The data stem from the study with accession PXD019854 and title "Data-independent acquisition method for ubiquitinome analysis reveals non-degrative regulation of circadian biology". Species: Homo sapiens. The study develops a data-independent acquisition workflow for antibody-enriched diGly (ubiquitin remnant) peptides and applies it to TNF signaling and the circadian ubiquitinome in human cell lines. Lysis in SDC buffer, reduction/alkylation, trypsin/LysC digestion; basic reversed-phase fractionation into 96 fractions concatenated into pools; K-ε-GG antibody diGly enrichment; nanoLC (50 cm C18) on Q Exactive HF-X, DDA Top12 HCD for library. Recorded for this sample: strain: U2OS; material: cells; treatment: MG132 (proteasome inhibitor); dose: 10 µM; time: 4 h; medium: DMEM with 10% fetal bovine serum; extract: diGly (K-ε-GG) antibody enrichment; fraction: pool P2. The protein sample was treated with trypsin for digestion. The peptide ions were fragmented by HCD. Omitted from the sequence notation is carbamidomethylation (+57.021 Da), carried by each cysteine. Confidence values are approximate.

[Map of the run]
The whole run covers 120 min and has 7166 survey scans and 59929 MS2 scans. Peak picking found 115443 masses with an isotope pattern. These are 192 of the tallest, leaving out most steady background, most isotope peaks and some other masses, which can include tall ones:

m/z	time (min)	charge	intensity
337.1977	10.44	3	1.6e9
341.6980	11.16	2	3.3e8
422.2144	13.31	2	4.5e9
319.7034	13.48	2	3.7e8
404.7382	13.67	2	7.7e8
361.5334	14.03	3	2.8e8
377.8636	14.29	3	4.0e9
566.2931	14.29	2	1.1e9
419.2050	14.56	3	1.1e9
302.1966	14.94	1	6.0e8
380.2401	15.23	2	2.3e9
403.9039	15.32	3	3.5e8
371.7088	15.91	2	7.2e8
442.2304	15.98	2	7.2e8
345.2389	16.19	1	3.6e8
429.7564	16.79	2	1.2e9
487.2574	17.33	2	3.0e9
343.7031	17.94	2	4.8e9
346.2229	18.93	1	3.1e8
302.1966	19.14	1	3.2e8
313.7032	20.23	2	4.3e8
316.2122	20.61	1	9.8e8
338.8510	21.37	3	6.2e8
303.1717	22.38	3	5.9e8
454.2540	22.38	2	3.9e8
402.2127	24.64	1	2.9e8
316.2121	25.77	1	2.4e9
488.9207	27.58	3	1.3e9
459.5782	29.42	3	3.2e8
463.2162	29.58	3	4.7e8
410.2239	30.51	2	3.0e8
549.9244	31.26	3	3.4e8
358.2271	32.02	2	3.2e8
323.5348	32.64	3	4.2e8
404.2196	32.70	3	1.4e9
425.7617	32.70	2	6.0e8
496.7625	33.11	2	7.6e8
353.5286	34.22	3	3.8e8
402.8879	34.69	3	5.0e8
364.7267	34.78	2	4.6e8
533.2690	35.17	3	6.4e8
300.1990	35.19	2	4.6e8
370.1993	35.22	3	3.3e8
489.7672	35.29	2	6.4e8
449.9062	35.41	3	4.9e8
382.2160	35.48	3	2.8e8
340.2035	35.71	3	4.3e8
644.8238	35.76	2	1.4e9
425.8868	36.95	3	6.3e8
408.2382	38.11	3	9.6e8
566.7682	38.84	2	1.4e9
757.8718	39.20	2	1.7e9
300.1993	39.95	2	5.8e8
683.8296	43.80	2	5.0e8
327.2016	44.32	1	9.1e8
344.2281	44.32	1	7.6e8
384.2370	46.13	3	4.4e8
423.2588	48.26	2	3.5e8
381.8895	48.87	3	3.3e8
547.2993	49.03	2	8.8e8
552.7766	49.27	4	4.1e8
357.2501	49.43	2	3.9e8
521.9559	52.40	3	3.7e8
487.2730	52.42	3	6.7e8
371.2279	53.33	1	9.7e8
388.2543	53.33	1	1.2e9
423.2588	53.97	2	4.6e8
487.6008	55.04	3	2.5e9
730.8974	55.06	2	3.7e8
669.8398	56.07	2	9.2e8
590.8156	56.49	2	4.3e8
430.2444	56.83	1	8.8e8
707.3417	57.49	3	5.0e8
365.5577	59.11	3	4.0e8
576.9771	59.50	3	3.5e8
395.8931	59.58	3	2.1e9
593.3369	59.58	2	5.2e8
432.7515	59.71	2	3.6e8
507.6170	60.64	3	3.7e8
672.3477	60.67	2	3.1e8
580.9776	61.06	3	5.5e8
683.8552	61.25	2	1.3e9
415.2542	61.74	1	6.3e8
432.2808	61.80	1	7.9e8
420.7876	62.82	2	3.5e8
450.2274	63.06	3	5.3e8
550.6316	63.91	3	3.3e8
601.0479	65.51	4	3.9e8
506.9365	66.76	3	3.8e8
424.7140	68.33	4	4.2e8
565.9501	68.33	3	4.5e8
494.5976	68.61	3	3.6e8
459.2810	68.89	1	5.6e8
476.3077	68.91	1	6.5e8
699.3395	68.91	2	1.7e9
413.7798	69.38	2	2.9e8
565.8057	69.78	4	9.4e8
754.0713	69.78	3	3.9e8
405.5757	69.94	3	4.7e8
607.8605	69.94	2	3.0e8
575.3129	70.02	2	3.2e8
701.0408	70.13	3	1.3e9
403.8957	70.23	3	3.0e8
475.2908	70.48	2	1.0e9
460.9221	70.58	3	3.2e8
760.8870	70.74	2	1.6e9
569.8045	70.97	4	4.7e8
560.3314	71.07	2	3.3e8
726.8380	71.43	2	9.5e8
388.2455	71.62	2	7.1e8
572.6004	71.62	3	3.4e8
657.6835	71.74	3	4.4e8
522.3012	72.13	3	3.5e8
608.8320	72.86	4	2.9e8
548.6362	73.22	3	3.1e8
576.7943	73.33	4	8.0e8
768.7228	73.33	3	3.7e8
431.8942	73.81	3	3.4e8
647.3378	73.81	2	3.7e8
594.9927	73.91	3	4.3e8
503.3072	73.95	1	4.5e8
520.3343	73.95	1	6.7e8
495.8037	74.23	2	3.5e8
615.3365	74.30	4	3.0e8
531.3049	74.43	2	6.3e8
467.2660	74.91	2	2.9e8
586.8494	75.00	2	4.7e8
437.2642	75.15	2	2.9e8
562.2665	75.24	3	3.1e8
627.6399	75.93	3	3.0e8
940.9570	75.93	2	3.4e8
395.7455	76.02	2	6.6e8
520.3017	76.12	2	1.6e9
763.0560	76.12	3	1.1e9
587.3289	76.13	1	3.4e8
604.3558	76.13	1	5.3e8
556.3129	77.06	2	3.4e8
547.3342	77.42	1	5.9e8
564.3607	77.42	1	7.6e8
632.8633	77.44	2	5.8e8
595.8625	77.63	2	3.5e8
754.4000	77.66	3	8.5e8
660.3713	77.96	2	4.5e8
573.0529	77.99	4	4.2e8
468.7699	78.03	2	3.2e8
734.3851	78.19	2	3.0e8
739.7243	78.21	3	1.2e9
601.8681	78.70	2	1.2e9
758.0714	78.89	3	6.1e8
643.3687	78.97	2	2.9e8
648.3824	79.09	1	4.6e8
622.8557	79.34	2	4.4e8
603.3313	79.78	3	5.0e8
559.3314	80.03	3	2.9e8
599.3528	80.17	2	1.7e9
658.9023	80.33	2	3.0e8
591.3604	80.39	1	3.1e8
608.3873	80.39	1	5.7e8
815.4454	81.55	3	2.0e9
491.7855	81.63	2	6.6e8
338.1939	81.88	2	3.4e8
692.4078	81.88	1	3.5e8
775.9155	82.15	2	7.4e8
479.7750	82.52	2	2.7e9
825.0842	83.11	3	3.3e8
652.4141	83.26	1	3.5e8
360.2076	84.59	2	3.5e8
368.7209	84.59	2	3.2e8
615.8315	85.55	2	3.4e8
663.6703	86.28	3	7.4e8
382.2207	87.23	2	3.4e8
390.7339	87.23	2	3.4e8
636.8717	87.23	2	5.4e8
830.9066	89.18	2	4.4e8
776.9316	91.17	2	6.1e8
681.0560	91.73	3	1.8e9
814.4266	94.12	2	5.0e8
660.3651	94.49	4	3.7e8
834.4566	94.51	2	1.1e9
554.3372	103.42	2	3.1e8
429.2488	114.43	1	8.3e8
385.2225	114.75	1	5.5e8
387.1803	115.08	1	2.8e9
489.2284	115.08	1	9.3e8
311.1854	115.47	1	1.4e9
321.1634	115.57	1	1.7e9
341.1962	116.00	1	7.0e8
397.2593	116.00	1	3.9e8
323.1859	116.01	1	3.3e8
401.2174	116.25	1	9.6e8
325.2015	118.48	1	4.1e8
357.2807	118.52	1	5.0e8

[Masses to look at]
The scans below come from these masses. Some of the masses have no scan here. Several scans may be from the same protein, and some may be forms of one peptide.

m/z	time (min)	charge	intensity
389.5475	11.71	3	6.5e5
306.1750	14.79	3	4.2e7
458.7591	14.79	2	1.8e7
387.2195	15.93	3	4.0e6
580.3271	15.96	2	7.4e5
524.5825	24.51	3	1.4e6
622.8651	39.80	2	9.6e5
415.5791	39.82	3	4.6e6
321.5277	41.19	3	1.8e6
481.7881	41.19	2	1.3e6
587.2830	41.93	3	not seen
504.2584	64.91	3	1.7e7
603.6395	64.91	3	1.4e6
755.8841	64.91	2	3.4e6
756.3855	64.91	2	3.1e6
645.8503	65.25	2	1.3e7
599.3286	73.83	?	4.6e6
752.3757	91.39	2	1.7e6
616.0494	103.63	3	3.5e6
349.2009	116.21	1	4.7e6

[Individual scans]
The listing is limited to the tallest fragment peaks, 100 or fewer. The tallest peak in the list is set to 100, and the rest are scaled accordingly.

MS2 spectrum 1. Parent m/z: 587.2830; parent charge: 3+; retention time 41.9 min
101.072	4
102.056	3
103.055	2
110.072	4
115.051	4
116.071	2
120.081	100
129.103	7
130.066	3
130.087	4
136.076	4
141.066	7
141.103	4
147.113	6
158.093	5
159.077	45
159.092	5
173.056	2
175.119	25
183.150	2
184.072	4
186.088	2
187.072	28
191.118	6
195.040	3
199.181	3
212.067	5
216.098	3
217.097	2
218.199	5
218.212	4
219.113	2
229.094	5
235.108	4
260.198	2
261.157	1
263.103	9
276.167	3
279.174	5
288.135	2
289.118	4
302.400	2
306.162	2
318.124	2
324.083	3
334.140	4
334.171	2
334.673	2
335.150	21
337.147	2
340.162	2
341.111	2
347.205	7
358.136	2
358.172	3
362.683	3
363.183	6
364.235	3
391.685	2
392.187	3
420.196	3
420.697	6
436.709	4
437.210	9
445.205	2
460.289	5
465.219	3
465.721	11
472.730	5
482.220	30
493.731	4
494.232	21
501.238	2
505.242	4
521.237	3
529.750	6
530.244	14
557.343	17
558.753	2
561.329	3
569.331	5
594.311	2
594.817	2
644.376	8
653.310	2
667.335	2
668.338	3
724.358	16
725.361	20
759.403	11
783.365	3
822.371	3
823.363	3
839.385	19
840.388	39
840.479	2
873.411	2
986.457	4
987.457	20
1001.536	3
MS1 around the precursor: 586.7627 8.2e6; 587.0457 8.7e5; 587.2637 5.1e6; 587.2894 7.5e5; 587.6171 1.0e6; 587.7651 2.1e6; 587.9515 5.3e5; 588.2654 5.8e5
Peak assignments: imm Q (101.072), imm E (102.056), y1-NH3 (158.093), imm W (159.092), y1 (175.119), b2-NH3 (212.067), b2 (229.094), y2 (276.167), y5(2+) (279.174), b3-NH3 (341.111), y3 (347.205), b3 (358.136), y4 (460.289), y5 (557.343), y9(2+) (594.311), y9(2+) isotope (594.817), y6 (644.376), y7 (759.403), y8 (1001.536)
Candidates:
1. NNESQWK[+114.0429]DSPLATR, near certain, 99%
Protein: Ubiquitin conjugation factor E4 B (UBE4B, O95155)

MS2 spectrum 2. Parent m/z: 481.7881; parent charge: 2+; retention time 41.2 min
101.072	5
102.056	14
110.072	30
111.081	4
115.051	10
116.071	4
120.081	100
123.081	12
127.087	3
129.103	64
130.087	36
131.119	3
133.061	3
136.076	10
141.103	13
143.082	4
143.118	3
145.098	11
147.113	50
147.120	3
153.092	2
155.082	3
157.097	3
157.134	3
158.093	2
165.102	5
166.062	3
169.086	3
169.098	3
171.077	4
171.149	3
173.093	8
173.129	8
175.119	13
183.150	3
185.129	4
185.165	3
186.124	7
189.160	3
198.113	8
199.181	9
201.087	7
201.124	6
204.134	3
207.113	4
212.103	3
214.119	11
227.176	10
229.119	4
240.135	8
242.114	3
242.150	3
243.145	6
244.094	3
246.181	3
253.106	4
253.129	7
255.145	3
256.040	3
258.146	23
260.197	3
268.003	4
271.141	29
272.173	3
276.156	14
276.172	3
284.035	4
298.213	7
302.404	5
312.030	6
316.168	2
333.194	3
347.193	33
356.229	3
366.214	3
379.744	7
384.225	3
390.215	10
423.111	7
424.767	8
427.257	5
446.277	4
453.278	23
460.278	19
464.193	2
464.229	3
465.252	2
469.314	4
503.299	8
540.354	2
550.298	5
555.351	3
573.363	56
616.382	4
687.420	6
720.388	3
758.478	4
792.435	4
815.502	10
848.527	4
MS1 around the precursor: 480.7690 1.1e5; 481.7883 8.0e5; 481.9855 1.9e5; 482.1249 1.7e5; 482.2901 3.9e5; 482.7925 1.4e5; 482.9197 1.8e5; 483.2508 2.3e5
Peak assignments: imm E (102.056), imm F (120.081), y1-H2O (129.103), y1-NH3 (130.087), y1 (147.113), internal-LA-CO (157.134), internal-AE-CO (173.093), internal-LA (185.129), internal-LL-CO (199.181), internal-AE (201.087), internal-LL (227.176), y2-H2O (258.146), y2 (276.156), internal-LLA (298.213), y3 (347.193), internal-K[+114.0429]L (356.229), b2 (390.215), internal-LLAE (427.257), y4 (460.278), internal-K[+114.0429]LL (469.314), b3 (503.299), internal-K[+114.0429]LLA (540.354), y5-H2O (555.351), y5 (573.363), b4 (616.382), b5 (687.420), y6 (815.502)
Candidates:
1. FK[+114.0429]LLAEK, near certain, 99%
Protein: Ubiquitin conjugation factor E4 B (UBE4B, O95155)

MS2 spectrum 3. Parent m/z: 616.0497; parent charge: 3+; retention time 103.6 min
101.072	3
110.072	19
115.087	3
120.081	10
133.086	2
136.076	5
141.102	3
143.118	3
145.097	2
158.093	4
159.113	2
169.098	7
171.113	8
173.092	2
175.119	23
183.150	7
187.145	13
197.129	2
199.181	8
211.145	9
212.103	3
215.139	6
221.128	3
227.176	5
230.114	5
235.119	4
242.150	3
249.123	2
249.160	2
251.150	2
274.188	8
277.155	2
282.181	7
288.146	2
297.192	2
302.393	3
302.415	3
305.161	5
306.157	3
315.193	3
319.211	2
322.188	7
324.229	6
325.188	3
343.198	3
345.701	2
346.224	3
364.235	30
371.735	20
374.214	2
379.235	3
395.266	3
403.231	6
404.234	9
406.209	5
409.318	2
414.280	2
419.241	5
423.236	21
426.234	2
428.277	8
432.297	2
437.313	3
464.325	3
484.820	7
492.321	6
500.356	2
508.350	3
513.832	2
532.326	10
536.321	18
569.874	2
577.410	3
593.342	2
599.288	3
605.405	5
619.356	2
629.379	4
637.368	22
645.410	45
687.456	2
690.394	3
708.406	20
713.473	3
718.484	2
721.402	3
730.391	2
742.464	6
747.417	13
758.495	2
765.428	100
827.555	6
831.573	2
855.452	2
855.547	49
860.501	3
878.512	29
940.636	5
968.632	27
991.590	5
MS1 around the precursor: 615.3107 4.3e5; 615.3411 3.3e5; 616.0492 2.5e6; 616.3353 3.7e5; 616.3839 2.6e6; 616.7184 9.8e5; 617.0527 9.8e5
Peak assignments: imm H (110.072), imm F (120.081), internal-PA-CO (141.102), internal-LG-CO (143.118), internal-AT-CO (145.097), y1-NH3 (158.093), internal-PA (169.098), internal-LG (171.113), internal-AT (173.092), y1 (175.119), internal-LP-CO (183.150), internal-TL-CO (187.145), internal-TL-H2O (197.129), a2 (199.181), internal-LP (211.145), internal-GAT-H2O (212.103), internal-TL (215.139), internal-TF-CO (221.128), b2 (227.176), internal-GAT (230.114), internal-HP (235.119), internal-LGA (242.150), internal-TF (249.123), internal-LH (251.150), internal-PAL (282.181), y2-NH3 (305.161), internal-HPA (306.157), y2 (322.188), internal-LPL (324.229), internal-LGAT (343.198), y6-H2O(2+) (345.701), b3-H2O (346.224), b3 (364.235), b7(2+) (371.735), y7-H2O(2+) (374.214), internal-PALP (379.235), internal-ALPL (395.266), y3-NH3 (406.209), internal-LHPA (419.241), y3 (423.236), b8(2+) (428.277), internal-LPLL (437.313), b9(2+) (484.820), internal-PALPL (492.321), b5 (532.326), y4 (536.321), b11(2+) (569.874), internal-PALPLL (605.405), y5-H2O (619.356), y5 (637.368), b6 (645.410), y6-H2O (690.394), y6 (708.406), b7 (742.464), y7-H2O (747.417), y7 (765.428), a8 (827.555), b8 (855.547), y8-H2O (860.501), y8 (878.512), a9 (940.636), b9 (968.632), y9 (991.590)
Candidates:
1. LLHPALPLLLGATLTFR, near certain, 99%
Protein: TLC domain-containing protein 1 (TLCD1, Q96CP7)

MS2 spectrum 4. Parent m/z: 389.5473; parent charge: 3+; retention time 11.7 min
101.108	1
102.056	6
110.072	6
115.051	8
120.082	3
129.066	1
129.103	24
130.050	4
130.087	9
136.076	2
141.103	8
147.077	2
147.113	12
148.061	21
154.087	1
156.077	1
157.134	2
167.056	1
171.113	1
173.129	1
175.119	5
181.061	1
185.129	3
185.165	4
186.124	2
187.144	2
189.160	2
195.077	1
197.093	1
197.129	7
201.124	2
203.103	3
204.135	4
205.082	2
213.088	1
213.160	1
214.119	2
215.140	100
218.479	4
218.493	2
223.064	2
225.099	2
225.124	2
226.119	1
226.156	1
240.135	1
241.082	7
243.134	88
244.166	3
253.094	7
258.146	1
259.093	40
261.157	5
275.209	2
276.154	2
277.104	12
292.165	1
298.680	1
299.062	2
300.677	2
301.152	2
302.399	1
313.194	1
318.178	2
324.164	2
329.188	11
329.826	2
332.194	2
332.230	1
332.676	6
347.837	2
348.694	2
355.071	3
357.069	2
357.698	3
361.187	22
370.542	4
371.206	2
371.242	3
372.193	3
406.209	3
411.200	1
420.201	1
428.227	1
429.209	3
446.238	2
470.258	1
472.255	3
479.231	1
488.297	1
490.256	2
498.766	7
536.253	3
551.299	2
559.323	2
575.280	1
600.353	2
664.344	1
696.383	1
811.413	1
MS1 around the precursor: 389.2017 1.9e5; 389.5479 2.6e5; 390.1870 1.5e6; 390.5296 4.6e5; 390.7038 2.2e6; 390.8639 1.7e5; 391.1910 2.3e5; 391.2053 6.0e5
Peak assignments: imm K (101.108), imm H (110.072), y1-H2O (129.103), y1-NH3 (130.087), y1 (147.113), y2-H2O (186.124), y2 (204.135), y3-NH3 (301.152), y3 (318.178), y6(2+) (348.694), y7(2+) (406.209), y4-H2O (428.227), y4-NH3 (429.209), y4 (446.238), y5 (559.323), y6 (696.383), y7 (811.413)
Candidates:
1. IK[+114.0429]DHIQNGK, very likely, 90%
Protein: Nucleolar RNA helicase 2 (DDX21, Q9NR30)

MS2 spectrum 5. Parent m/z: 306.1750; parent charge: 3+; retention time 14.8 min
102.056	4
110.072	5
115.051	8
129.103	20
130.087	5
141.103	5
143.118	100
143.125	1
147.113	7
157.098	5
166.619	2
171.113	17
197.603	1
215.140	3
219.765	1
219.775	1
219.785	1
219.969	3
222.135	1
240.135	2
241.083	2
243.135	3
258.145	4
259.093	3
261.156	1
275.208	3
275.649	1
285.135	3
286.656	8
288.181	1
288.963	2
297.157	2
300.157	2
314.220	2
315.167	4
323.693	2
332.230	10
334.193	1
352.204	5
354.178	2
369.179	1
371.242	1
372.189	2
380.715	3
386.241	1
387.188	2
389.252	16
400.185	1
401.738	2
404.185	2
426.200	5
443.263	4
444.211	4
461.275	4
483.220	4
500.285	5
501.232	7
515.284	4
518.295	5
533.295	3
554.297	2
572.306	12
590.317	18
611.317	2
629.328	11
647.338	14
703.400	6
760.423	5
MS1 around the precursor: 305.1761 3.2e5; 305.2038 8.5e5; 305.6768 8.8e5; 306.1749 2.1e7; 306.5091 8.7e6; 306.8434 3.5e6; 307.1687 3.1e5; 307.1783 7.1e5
Peak assignments: imm E (102.056), a2 (129.103), y1-NH3 (130.087), y1 (147.113), b2 (157.098), internal-GIE (300.157), y4-H2O(2+) (315.167), y2-H2O (371.242), y5(2+) (380.715), y2 (389.252), internal-EEK[+114.0429]-H2O (483.220), y3-H2O (500.285), internal-EEK[+114.0429] (501.232), y3 (518.295), y4-H2O (629.328), y4 (647.338), y5 (760.423)
Candidates:
1. VGIEEK[+114.0429]K, near certain, 99%
Protein: Ubiquitin conjugation factor E4 B (UBE4B, O95155)

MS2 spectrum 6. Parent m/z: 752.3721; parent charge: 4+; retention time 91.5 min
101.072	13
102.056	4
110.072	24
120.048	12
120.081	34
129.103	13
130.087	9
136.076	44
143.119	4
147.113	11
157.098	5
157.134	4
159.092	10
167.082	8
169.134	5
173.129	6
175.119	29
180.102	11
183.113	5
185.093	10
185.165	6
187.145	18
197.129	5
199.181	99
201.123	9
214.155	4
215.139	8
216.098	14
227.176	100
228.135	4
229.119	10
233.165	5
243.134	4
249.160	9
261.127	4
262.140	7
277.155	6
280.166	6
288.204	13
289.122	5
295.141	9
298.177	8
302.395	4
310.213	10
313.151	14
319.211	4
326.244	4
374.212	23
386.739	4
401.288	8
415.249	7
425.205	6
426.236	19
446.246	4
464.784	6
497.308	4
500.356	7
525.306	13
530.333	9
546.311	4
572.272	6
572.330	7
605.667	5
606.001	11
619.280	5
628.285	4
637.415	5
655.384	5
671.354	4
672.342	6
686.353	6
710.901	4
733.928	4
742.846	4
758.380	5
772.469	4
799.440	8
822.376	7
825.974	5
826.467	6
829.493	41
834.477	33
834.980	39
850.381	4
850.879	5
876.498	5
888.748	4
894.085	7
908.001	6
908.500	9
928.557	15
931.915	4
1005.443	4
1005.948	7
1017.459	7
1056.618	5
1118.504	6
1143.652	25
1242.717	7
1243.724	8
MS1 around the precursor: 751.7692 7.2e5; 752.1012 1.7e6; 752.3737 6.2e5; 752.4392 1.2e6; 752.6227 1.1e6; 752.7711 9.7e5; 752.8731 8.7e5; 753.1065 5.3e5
Peak assignments: imm E (102.056), imm H (110.072), imm F (120.081), y1-H2O (129.103), y1-NH3 (130.087), imm Y (136.076), y1 (147.113), a2 (199.181), b2 (227.176), y2 (262.140), internal-PSL-H2O (280.166), internal-PSL (298.177), internal-LVP (310.213), b3 (326.244), y3 (425.205), y4 (572.272), b9(2+) (572.330), y11-H2O(2+) (619.280), y11(2+) (628.285), internal-PSLMK[+114.0429] (671.354), y15(2+) (850.381), y15(2+) isotope (850.879), y22(3+) (894.085), y16(2+) (931.915), y17(2+) (1005.443), y17(2+) isotope (1005.948), y9 (1017.459), y10 (1118.504), b9 (1143.652)
Candidates:
1. LLVPSLMK[+114.0429]FYTDVEHTGATSEFYDK at M+1, near certain, 99%
Protein: Ubiquitin conjugation factor E4 B (UBE4B, O95155)

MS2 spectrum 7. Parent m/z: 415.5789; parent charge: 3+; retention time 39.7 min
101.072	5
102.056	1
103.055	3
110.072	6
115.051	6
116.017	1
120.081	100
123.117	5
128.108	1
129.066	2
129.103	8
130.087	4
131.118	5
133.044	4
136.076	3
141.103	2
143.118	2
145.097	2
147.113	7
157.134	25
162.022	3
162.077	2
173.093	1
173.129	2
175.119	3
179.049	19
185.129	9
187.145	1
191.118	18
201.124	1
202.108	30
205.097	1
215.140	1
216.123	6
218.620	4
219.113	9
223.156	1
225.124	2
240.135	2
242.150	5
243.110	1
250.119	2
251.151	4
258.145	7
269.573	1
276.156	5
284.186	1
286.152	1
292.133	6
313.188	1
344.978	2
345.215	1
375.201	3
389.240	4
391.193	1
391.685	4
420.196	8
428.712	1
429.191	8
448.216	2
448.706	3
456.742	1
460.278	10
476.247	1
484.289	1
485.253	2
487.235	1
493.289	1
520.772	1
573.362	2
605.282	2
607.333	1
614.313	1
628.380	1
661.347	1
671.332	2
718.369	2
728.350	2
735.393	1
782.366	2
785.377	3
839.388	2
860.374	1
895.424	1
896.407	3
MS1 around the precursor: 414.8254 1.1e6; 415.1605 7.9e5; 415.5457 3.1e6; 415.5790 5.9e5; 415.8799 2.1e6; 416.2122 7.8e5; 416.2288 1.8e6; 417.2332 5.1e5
Peak assignments: a2 (101.072), imm E (102.056), b2 (129.066), y1-H2O (129.103), y1-NH3 (130.087), y1 (147.113), b3 (242.150), y2-H2O (258.145), y2 (276.156), y3 (389.240), y4 (460.278), b4 (484.289), y8-H2O(2+) (493.289), y5 (573.362)
Candidates:
1. AGIK[+114.0429]STIAIEK, very likely, 90%
Protein: Ubiquitin conjugation factor E4 B (UBE4B, O95155)

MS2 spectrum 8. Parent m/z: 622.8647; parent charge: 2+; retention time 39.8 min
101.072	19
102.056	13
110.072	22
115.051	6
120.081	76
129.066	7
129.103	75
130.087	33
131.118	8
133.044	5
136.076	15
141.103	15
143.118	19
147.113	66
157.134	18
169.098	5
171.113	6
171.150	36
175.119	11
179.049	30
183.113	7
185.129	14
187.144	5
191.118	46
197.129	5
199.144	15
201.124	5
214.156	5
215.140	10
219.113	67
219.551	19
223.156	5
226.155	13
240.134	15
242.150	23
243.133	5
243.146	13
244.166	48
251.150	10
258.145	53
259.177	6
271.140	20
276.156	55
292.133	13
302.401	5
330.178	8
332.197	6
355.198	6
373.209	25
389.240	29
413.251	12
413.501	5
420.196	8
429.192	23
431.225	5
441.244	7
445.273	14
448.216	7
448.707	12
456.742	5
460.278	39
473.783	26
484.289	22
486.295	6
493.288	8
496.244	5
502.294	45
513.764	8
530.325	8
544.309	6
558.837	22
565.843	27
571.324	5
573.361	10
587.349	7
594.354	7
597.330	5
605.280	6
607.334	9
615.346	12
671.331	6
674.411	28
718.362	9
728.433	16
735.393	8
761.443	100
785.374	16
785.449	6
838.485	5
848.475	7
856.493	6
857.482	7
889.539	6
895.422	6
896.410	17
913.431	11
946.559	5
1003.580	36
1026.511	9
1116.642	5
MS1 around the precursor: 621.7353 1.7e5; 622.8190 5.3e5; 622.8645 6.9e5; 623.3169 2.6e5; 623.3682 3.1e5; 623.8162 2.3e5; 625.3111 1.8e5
Same neutral mass as scan 7, in a different charge state and at about the same time. Recurring here: that scan's b2, b3, b4, y1, y2, y3, y4 and y5.
Peak assignments: a2 (101.072), imm E (102.056), b2 (129.066), y1-H2O (129.103), y1-NH3 (130.087), y1 (147.113), a3 (214.156), b3 (242.150), y2-H2O (258.145), y2 (276.156), internal-STIA (373.209), y3 (389.240), internal-GIK[+114.0429] (413.251), internal-K[+114.0429]ST (431.225), y4 (460.278), b4 (484.289), y8-H2O(2+) (493.288), y8(2+) (502.294), internal-IK[+114.0429]ST (544.309), y9(2+) (558.837), b5 (571.324), y5 (573.361), y10(2+) (587.349), y6 (674.411), y7 (761.443), b7 (785.449), b8-H2O (838.485), b8 (856.493), y8 (1003.580)
Candidates:
1. AGIK[+114.0429]STIAIEK, near certain, 99%
Protein: Ubiquitin conjugation factor E4 B (UBE4B, O95155)

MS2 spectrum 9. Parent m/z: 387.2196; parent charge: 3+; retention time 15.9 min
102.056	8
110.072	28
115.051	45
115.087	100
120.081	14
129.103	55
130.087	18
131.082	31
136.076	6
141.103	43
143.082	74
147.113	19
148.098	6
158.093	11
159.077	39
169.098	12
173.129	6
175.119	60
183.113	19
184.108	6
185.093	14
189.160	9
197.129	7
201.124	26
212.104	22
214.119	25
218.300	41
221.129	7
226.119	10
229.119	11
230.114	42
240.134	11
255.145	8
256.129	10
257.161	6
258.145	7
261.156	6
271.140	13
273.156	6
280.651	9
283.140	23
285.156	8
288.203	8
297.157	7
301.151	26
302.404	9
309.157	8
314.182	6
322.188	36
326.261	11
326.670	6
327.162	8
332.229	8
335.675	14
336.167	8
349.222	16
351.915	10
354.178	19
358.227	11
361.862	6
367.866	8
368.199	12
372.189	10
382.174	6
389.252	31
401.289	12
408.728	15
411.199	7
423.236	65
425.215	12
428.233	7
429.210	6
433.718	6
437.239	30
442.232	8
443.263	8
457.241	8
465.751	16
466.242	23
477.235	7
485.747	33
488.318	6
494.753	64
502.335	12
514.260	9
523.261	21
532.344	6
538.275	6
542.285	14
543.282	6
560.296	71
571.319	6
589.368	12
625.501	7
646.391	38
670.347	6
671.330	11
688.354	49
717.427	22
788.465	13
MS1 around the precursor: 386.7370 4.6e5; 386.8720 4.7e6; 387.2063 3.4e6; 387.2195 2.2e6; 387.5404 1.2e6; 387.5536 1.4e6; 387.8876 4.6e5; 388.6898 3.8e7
Peak assignments: a2 (115.087), y1-H2O (129.103), y1-NH3 (130.087), b2 (143.082), y1 (147.113), b3-H2O (212.104), internal-AAA (214.119), b3 (230.114), internal-GSL-H2O (240.134), internal-GSL (258.145), internal-AAAG (271.140), a4 (273.156), b4-H2O (283.140), internal-AAAA (285.156), b4 (301.151), b5-H2O (354.178), b5 (372.189), y2 (389.252), b6-H2O (425.215), internal-SLK[+114.0429] (443.263), y3 (502.335), b7 (514.260), y4 (589.368), y5 (646.391), y6 (717.427), y7 (788.465)
Candidates:
1. AASAAAAGSLK[+114.0429]K, near certain, 99%
Protein: Protein ELFN1 (ELFN1, P0C7U0)

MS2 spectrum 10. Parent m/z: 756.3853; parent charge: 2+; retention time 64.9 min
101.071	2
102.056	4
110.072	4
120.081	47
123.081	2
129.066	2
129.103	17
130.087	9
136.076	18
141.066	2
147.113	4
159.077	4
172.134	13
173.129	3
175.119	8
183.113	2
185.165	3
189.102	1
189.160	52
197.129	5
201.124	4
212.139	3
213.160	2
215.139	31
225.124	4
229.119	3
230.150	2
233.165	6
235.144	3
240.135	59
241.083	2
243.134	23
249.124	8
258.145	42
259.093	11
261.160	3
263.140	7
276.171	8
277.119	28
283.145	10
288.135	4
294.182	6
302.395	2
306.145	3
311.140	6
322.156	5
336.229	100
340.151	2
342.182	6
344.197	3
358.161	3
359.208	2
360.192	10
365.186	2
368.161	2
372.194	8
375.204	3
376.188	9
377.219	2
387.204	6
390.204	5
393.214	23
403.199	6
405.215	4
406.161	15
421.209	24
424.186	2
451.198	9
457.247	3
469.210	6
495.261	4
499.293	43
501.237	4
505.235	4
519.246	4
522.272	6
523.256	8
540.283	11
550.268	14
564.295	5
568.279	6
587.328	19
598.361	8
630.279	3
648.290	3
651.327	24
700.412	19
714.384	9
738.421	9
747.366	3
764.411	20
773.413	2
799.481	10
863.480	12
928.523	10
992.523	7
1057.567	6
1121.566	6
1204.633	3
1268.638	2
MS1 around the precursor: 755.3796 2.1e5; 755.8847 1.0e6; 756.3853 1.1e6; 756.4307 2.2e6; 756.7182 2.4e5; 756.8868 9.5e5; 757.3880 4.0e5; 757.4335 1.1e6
Peak assignments: a1 (102.056), imm F (120.081), y1 (175.119), a2 (215.139), b2-H2O (225.124), b2 (243.134), y2 (322.156), internal-EEV-H2O (340.151), internal-EEV (358.161), b3-H2O (372.194), b3 (390.204), internal-FEE (406.161), b4-H2O (501.237), internal-FEEV (505.235), b4 (519.246), y3 (564.295), y4-CH4SO (587.328), b5-H2O (630.279), b5 (648.290), y4 (651.327), y5-CH4SO (700.412), b6 (747.366), y5 (764.411), y6-CH4SO (799.481), y6 (863.480), y7-CH4SO (928.523), y7 (992.523), y8-CH4SO (1057.567), y8 (1121.566), y9-CH4SO (1204.633), y9 (1268.638)
Candidates:
1. ELFEEVISK[+114.0429]M[+15.9949]R at M+1, near certain, 99%
Protein: Ubiquitin conjugation factor E4 B (UBE4B, O95155)

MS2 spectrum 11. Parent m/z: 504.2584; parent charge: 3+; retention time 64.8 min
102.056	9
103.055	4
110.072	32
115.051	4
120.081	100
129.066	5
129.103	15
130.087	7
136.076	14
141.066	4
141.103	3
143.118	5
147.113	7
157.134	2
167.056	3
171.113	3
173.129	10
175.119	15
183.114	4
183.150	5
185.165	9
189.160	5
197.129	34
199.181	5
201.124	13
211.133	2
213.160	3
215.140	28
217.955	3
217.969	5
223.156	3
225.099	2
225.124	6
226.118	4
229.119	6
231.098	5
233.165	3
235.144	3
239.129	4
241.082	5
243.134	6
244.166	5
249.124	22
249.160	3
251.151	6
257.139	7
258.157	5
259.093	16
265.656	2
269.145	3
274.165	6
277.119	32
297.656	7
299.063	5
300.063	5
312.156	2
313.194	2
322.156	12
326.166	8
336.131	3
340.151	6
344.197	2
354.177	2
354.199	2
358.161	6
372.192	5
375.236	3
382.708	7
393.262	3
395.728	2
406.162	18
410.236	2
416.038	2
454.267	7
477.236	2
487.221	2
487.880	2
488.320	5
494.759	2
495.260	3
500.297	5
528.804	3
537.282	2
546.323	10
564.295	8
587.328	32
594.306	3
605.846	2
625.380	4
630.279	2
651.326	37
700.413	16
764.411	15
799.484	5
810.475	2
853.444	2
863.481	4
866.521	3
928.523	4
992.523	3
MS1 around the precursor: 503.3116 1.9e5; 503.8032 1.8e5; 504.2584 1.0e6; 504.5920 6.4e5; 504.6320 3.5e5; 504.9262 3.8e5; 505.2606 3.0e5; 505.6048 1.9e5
Peak assignments: a1 (102.056), imm F (120.081), y1 (175.119), a2 (215.140), b2-H2O (225.124), b2 (243.134), y2-CH4SO (258.157), y2 (322.156), y4(2+) (326.166), internal-EEV-H2O (340.151), internal-EEV (358.161), b3-H2O (372.192), y5(2+) (382.708), internal-FEE (406.162), y3-CH4SO (500.297), y3 (564.295), y4-CH4SO (587.328), b5-H2O (630.279), y4 (651.326), y5-CH4SO (700.413), y5 (764.411), y6-CH4SO (799.484), y6 (863.481), y7-CH4SO (928.523), y7 (992.523)
Candidates:
1. ELFEEVISK[+114.0429]M[+15.9949]R, near certain, 99%
Protein: Ubiquitin conjugation factor E4 B (UBE4B, O95155)
Probably mixed in: GLLHPQQLHLLSR, charge 3, m/z 504.63; its peaks: b2 (171.113), y3 (375.236), y4 (488.320), y5 (625.380), y7 (866.521)

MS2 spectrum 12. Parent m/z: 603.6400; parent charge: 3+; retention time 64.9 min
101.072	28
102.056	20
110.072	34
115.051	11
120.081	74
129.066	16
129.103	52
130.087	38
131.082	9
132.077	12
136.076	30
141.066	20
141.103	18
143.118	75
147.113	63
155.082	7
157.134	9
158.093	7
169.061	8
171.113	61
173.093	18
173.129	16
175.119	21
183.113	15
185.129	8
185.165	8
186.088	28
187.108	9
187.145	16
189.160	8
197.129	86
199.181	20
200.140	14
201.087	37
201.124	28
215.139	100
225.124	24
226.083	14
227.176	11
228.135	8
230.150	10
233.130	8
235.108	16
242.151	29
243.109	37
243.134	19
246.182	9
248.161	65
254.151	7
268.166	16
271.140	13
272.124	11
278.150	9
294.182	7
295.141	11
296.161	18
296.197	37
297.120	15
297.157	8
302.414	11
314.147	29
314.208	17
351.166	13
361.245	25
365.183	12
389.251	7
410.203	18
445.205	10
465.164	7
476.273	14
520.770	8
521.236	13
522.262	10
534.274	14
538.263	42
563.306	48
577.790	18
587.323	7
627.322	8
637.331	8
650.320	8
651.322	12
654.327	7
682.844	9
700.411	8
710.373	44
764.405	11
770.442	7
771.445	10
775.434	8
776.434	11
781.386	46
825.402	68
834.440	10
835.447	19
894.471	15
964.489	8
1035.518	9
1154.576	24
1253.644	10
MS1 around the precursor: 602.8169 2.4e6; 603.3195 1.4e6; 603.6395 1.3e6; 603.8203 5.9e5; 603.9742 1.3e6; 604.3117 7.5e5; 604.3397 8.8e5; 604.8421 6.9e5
Peak assignments: imm Q (101.072), a1 (102.056), imm F (120.081), y1-H2O (129.103), y1-NH3 (130.087), y1 (147.113), a2 (215.139), b2-H2O (225.124), y2-H2O (230.150), b2 (243.134), y2 (248.161), b3-H2O (296.161), internal-ANQ (314.147), y3 (361.245), b4-H2O (410.203), internal-SK[+114.0429]D (445.205), internal-DFSD (465.164), y4 (476.273), y8(2+) (534.274), b5-H2O (538.263), y5 (563.306), y9(2+) (577.790), y10(2+) (627.322), b6-H2O (637.331), y11-NH3(2+) (682.844), y6 (710.373), b13(2+) (781.386), y7 (825.402), y9 (1154.576), y10 (1253.644)
Candidates:
1. ELANQVSK[+114.0429]DFSDITK, near certain, 99%
Protein: Nucleolar RNA helicase 2 (DDX21, Q9NR30)

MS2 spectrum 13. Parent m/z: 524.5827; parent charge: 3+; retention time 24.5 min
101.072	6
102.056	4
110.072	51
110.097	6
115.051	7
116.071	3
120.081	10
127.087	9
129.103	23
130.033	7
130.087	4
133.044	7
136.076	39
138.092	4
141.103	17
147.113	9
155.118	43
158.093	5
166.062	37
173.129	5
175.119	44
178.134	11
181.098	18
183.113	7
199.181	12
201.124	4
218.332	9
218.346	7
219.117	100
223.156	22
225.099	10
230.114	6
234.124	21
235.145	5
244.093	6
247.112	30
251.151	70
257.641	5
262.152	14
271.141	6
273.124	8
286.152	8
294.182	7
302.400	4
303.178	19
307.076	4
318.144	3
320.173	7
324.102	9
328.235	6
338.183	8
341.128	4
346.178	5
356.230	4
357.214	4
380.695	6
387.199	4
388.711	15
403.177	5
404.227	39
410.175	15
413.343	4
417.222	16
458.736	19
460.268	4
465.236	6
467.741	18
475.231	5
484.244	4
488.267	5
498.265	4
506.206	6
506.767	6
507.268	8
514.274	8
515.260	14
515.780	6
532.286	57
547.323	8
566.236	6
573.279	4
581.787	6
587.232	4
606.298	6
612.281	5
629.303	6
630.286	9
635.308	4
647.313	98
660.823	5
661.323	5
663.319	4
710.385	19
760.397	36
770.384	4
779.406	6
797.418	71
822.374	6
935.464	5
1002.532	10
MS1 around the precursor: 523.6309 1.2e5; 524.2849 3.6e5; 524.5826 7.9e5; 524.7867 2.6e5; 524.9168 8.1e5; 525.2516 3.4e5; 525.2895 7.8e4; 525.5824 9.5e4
Peak assignments: imm Q (101.072), imm C(cam) (133.044), imm Y (136.076), y1-NH3 (158.093), y1 (175.119), b2-CH4SO (183.113), a2 (219.117), internal-QT (230.114), internal-DQ (244.093), b2 (247.112), y4-H2O(2+) (257.641), y2-NH3 (286.152), y2 (303.178), internal-YC (324.102), internal-K[+114.0429]I-CO (328.235), b3-CH4SO (346.178), internal-K[+114.0429]I (356.230), y3-NH3 (387.199), internal-CK[+114.0429] (403.177), y3 (404.227), b3 (410.175), b4-CH4SO (506.206), y4-H2O (514.274), y4-NH3 (515.260), y4 (532.286), y8-NH3(2+) (573.279), y8(2+) (581.787), y5-H2O (629.303), y5-NH3 (630.286), y5 (647.313), y9(2+) (663.319), y6 (760.397), y7 (1002.532)
Candidates:
1. M[+15.9949]VYCK[+114.0429]IDQTQR, near certain, 99%
Protein: Eukaryotic translation initiation factor 3 subunit M (EIF3M, Q7L2H7)

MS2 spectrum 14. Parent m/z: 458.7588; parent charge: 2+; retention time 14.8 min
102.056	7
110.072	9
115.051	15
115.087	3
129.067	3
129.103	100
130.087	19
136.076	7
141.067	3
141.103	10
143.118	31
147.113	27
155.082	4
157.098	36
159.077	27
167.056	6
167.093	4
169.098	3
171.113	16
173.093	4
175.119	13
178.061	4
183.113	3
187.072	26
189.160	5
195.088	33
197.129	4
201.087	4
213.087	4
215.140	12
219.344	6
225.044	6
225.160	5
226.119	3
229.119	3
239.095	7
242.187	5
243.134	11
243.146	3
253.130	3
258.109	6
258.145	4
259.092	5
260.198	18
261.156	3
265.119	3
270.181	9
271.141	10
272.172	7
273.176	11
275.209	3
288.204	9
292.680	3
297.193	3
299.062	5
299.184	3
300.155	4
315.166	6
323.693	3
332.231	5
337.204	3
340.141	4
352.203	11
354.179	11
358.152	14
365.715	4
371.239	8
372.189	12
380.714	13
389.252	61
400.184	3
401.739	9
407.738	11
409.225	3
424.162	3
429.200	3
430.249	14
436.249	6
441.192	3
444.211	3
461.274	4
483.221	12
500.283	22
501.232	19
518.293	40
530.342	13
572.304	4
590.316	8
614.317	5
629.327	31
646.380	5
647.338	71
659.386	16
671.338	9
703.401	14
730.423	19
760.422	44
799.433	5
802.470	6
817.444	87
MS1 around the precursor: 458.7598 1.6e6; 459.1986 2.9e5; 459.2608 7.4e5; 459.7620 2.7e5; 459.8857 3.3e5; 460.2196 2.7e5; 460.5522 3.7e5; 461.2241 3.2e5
The same neutral mass as scan 5, in a different charge state and at about the same time. Shared peaks include that scan's b2, y1, y2, y3, y4, y5 and y5(2+).
Peak assignments: imm E (102.056), a2 (129.103), y1-NH3 (130.087), internal-GI-CO (143.118), y1 (147.113), b2 (157.098), internal-GI (171.113), internal-IE-CO (215.140), a3 (242.187), internal-IE (243.134), internal-EE (259.092), b3 (270.181), internal-GIE (300.155), y4-H2O(2+) (315.166), internal-EK[+114.0429]-H2O (354.179), y2-H2O (371.239), internal-EK[+114.0429] (372.189), y5(2+) (380.714), y2 (389.252), y6(2+) (409.225), internal-GIEE (429.200), internal-EEK[+114.0429]-H2O (483.221), y3-H2O (500.283), internal-EEK[+114.0429] (501.232), y3 (518.293), internal-IEEK[+114.0429] (614.317), y4-H2O (629.327), y4 (647.338), y5 (760.422), y6-H2O (799.433), y6 (817.444)
Candidates:
1. VGIEEK[+114.0429]K, near certain, 99%
Protein: Ubiquitin conjugation factor E4 B (UBE4B, O95155)

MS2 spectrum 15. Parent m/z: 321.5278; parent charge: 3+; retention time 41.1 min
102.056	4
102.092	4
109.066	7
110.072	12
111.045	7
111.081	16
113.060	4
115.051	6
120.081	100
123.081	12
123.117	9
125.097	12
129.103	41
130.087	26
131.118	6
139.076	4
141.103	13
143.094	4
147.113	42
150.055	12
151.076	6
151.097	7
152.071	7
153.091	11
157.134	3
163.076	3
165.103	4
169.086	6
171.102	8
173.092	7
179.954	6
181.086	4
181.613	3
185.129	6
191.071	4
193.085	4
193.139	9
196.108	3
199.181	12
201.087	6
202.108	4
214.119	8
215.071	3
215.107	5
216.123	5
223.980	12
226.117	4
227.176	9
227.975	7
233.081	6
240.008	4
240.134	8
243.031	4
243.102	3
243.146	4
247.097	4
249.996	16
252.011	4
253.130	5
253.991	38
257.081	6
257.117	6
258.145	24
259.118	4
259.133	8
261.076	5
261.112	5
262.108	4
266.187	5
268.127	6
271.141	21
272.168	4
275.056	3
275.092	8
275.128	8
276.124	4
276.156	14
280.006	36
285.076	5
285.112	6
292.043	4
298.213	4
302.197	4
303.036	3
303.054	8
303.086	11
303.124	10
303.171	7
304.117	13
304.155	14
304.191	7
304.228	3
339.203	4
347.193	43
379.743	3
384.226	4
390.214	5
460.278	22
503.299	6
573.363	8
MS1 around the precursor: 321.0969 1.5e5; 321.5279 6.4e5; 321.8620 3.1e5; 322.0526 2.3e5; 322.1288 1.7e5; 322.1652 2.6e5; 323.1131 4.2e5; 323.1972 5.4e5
The same neutral mass as scan 2, in a different charge state and at about the same time. The peaks in common include scan 2's b2, b3, y1, y2, y3, y4 and y5.
Peak assignments: imm E (102.056), imm F (120.081), y1-H2O (129.103), y1-NH3 (130.087), y1 (147.113), b3-H2O(2+) (243.146), y2-H2O (258.145), y2-NH3 (259.133), y2 (276.156), internal-LLA (298.213), y3 (347.193), b2 (390.214), y4 (460.278), b3 (503.299), y5 (573.363)
Candidates:
1. FK[+114.0429]LLAEK, near certain, 98%
Protein: Ubiquitin conjugation factor E4 B (UBE4B, O95155)

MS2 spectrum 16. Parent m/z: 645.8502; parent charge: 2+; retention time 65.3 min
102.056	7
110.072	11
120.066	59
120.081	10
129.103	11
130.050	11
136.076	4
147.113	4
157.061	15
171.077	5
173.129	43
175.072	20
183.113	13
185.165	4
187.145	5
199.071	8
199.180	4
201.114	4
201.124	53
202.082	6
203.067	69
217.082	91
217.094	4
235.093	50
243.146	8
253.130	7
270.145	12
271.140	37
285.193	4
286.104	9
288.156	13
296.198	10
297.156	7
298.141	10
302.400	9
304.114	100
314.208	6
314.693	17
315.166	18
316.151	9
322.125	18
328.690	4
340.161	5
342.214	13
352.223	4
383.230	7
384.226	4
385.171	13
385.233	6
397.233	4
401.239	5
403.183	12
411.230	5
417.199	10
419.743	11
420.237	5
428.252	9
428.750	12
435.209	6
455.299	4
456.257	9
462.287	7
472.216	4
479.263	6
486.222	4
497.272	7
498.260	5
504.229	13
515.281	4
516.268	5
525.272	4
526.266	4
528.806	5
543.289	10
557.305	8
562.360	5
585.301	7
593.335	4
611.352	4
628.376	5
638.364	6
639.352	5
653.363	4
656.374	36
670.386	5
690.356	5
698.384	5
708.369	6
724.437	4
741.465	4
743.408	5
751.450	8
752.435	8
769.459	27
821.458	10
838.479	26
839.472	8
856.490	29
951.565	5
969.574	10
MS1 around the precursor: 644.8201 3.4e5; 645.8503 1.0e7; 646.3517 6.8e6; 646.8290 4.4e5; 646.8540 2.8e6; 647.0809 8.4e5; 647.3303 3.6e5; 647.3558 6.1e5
Peak assignments: y1-H2O (102.056), y1 (120.066), internal-SL-CO (173.129), internal-SD-CO (175.072), internal-SL-H2O (183.113), internal-SL (201.124), internal-NS (202.082), internal-SD (203.067), y2-H2O (217.082), y2 (235.093), internal-SLS-H2O (270.145), internal-SLS (288.156), internal-SLL-H2O (296.198), internal-NSL-H2O (297.156), internal-LSD-H2O (298.141), y3-H2O (304.114), internal-SLL (314.208), internal-NSL (315.166), internal-LSD (316.151), y3 (322.125), b5(2+) (328.690), b2 (342.214), b6(2+) (385.233), internal-SLLS (401.239), internal-SLSD (403.183), y4-H2O (417.199), b7-H2O(2+) (419.743), b7-NH3(2+) (420.237), internal-NSLL (428.252), b7(2+) (428.750), y4 (435.209), b3 (456.257), y5-H2O (504.229), b4-NH3 (526.266), b9(2+) (528.806), b4 (543.289), internal-K[+114.0429]NSL (557.305), a5 (628.376), b5-H2O (638.364), b5-NH3 (639.352), b5 (656.374), a6 (741.465), b6-H2O (751.450), b6-NH3 (752.435), b6 (769.459), b7-H2O (838.479), b7 (856.490), b8-H2O (951.565), b8 (969.574)
Candidates:
1. VK[+114.0429]NSLLSLSDT, near certain, 98%
Protein: Eukaryotic translation initiation factor 3 subunit M (EIF3M, Q7L2H7)

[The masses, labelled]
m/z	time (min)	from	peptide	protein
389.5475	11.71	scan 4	IK[+114.0429]DHIQNGK	DDX21
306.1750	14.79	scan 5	VGIEEK[+114.0429]K	UBE4B
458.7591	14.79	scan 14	VGIEEK[+114.0429]K	UBE4B
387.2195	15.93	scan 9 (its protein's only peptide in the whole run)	AASAAAAGSLK[+114.0429]K	ELFN1 (rests on one peptide)
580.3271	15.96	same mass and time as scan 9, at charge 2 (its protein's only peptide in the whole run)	AASAAAAGSLK[+114.0429]K	ELFN1 (rests on one peptide)
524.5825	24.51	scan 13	M[+15.9949]VYCK[+114.0429]IDQTQR	EIF3M
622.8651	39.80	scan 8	AGIK[+114.0429]STIAIEK	UBE4B
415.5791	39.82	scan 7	AGIK[+114.0429]STIAIEK	UBE4B
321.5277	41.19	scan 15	FK[+114.0429]LLAEK	UBE4B
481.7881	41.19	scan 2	FK[+114.0429]LLAEK	UBE4B
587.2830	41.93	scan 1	NNESQWK[+114.0429]DSPLATR	UBE4B
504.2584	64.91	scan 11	ELFEEVISK[+114.0429]M[+15.9949]R	UBE4B
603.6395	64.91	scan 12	ELANQVSK[+114.0429]DFSDITK	DDX21
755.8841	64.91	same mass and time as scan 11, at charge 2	ELFEEVISK[+114.0429]M[+15.9949]R	UBE4B
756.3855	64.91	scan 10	ELFEEVISK[+114.0429]M[+15.9949]R at M+1	UBE4B
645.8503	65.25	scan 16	VK[+114.0429]NSLLSLSDT	EIF3M
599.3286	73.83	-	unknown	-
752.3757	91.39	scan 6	LLVPSLMK[+114.0429]FYTDVEHTGATSEFYDK at M+1	UBE4B
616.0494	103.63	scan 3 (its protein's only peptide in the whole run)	LLHPALPLLLGATLTFR	TLCD1 (rests on one peptide)
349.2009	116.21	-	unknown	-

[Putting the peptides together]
- Scans 1, 2, 5, 6, 7, 8, 10, 11, 14 and 15: 6 peptides of Ubiquitin conjugation factor E4 B (UBE4B, O95155). These scans cover residues 437-443, 795-808, 965-989, 1181-1191 and 1193-1210 of its 1302 residues.
- Scans 4 and 12: 2 peptides of Nucleolar RNA helicase 2 (DDX21, Q9NR30). These scans cover residues 271-285 and 319-327 of its 783 residues.
- Scans 13 and 16: 2 peptides of Eukaryotic translation initiation factor 3 subunit M (EIF3M, Q7L2H7). These scans cover residues 320-330 and 364-374 of its 374 residues.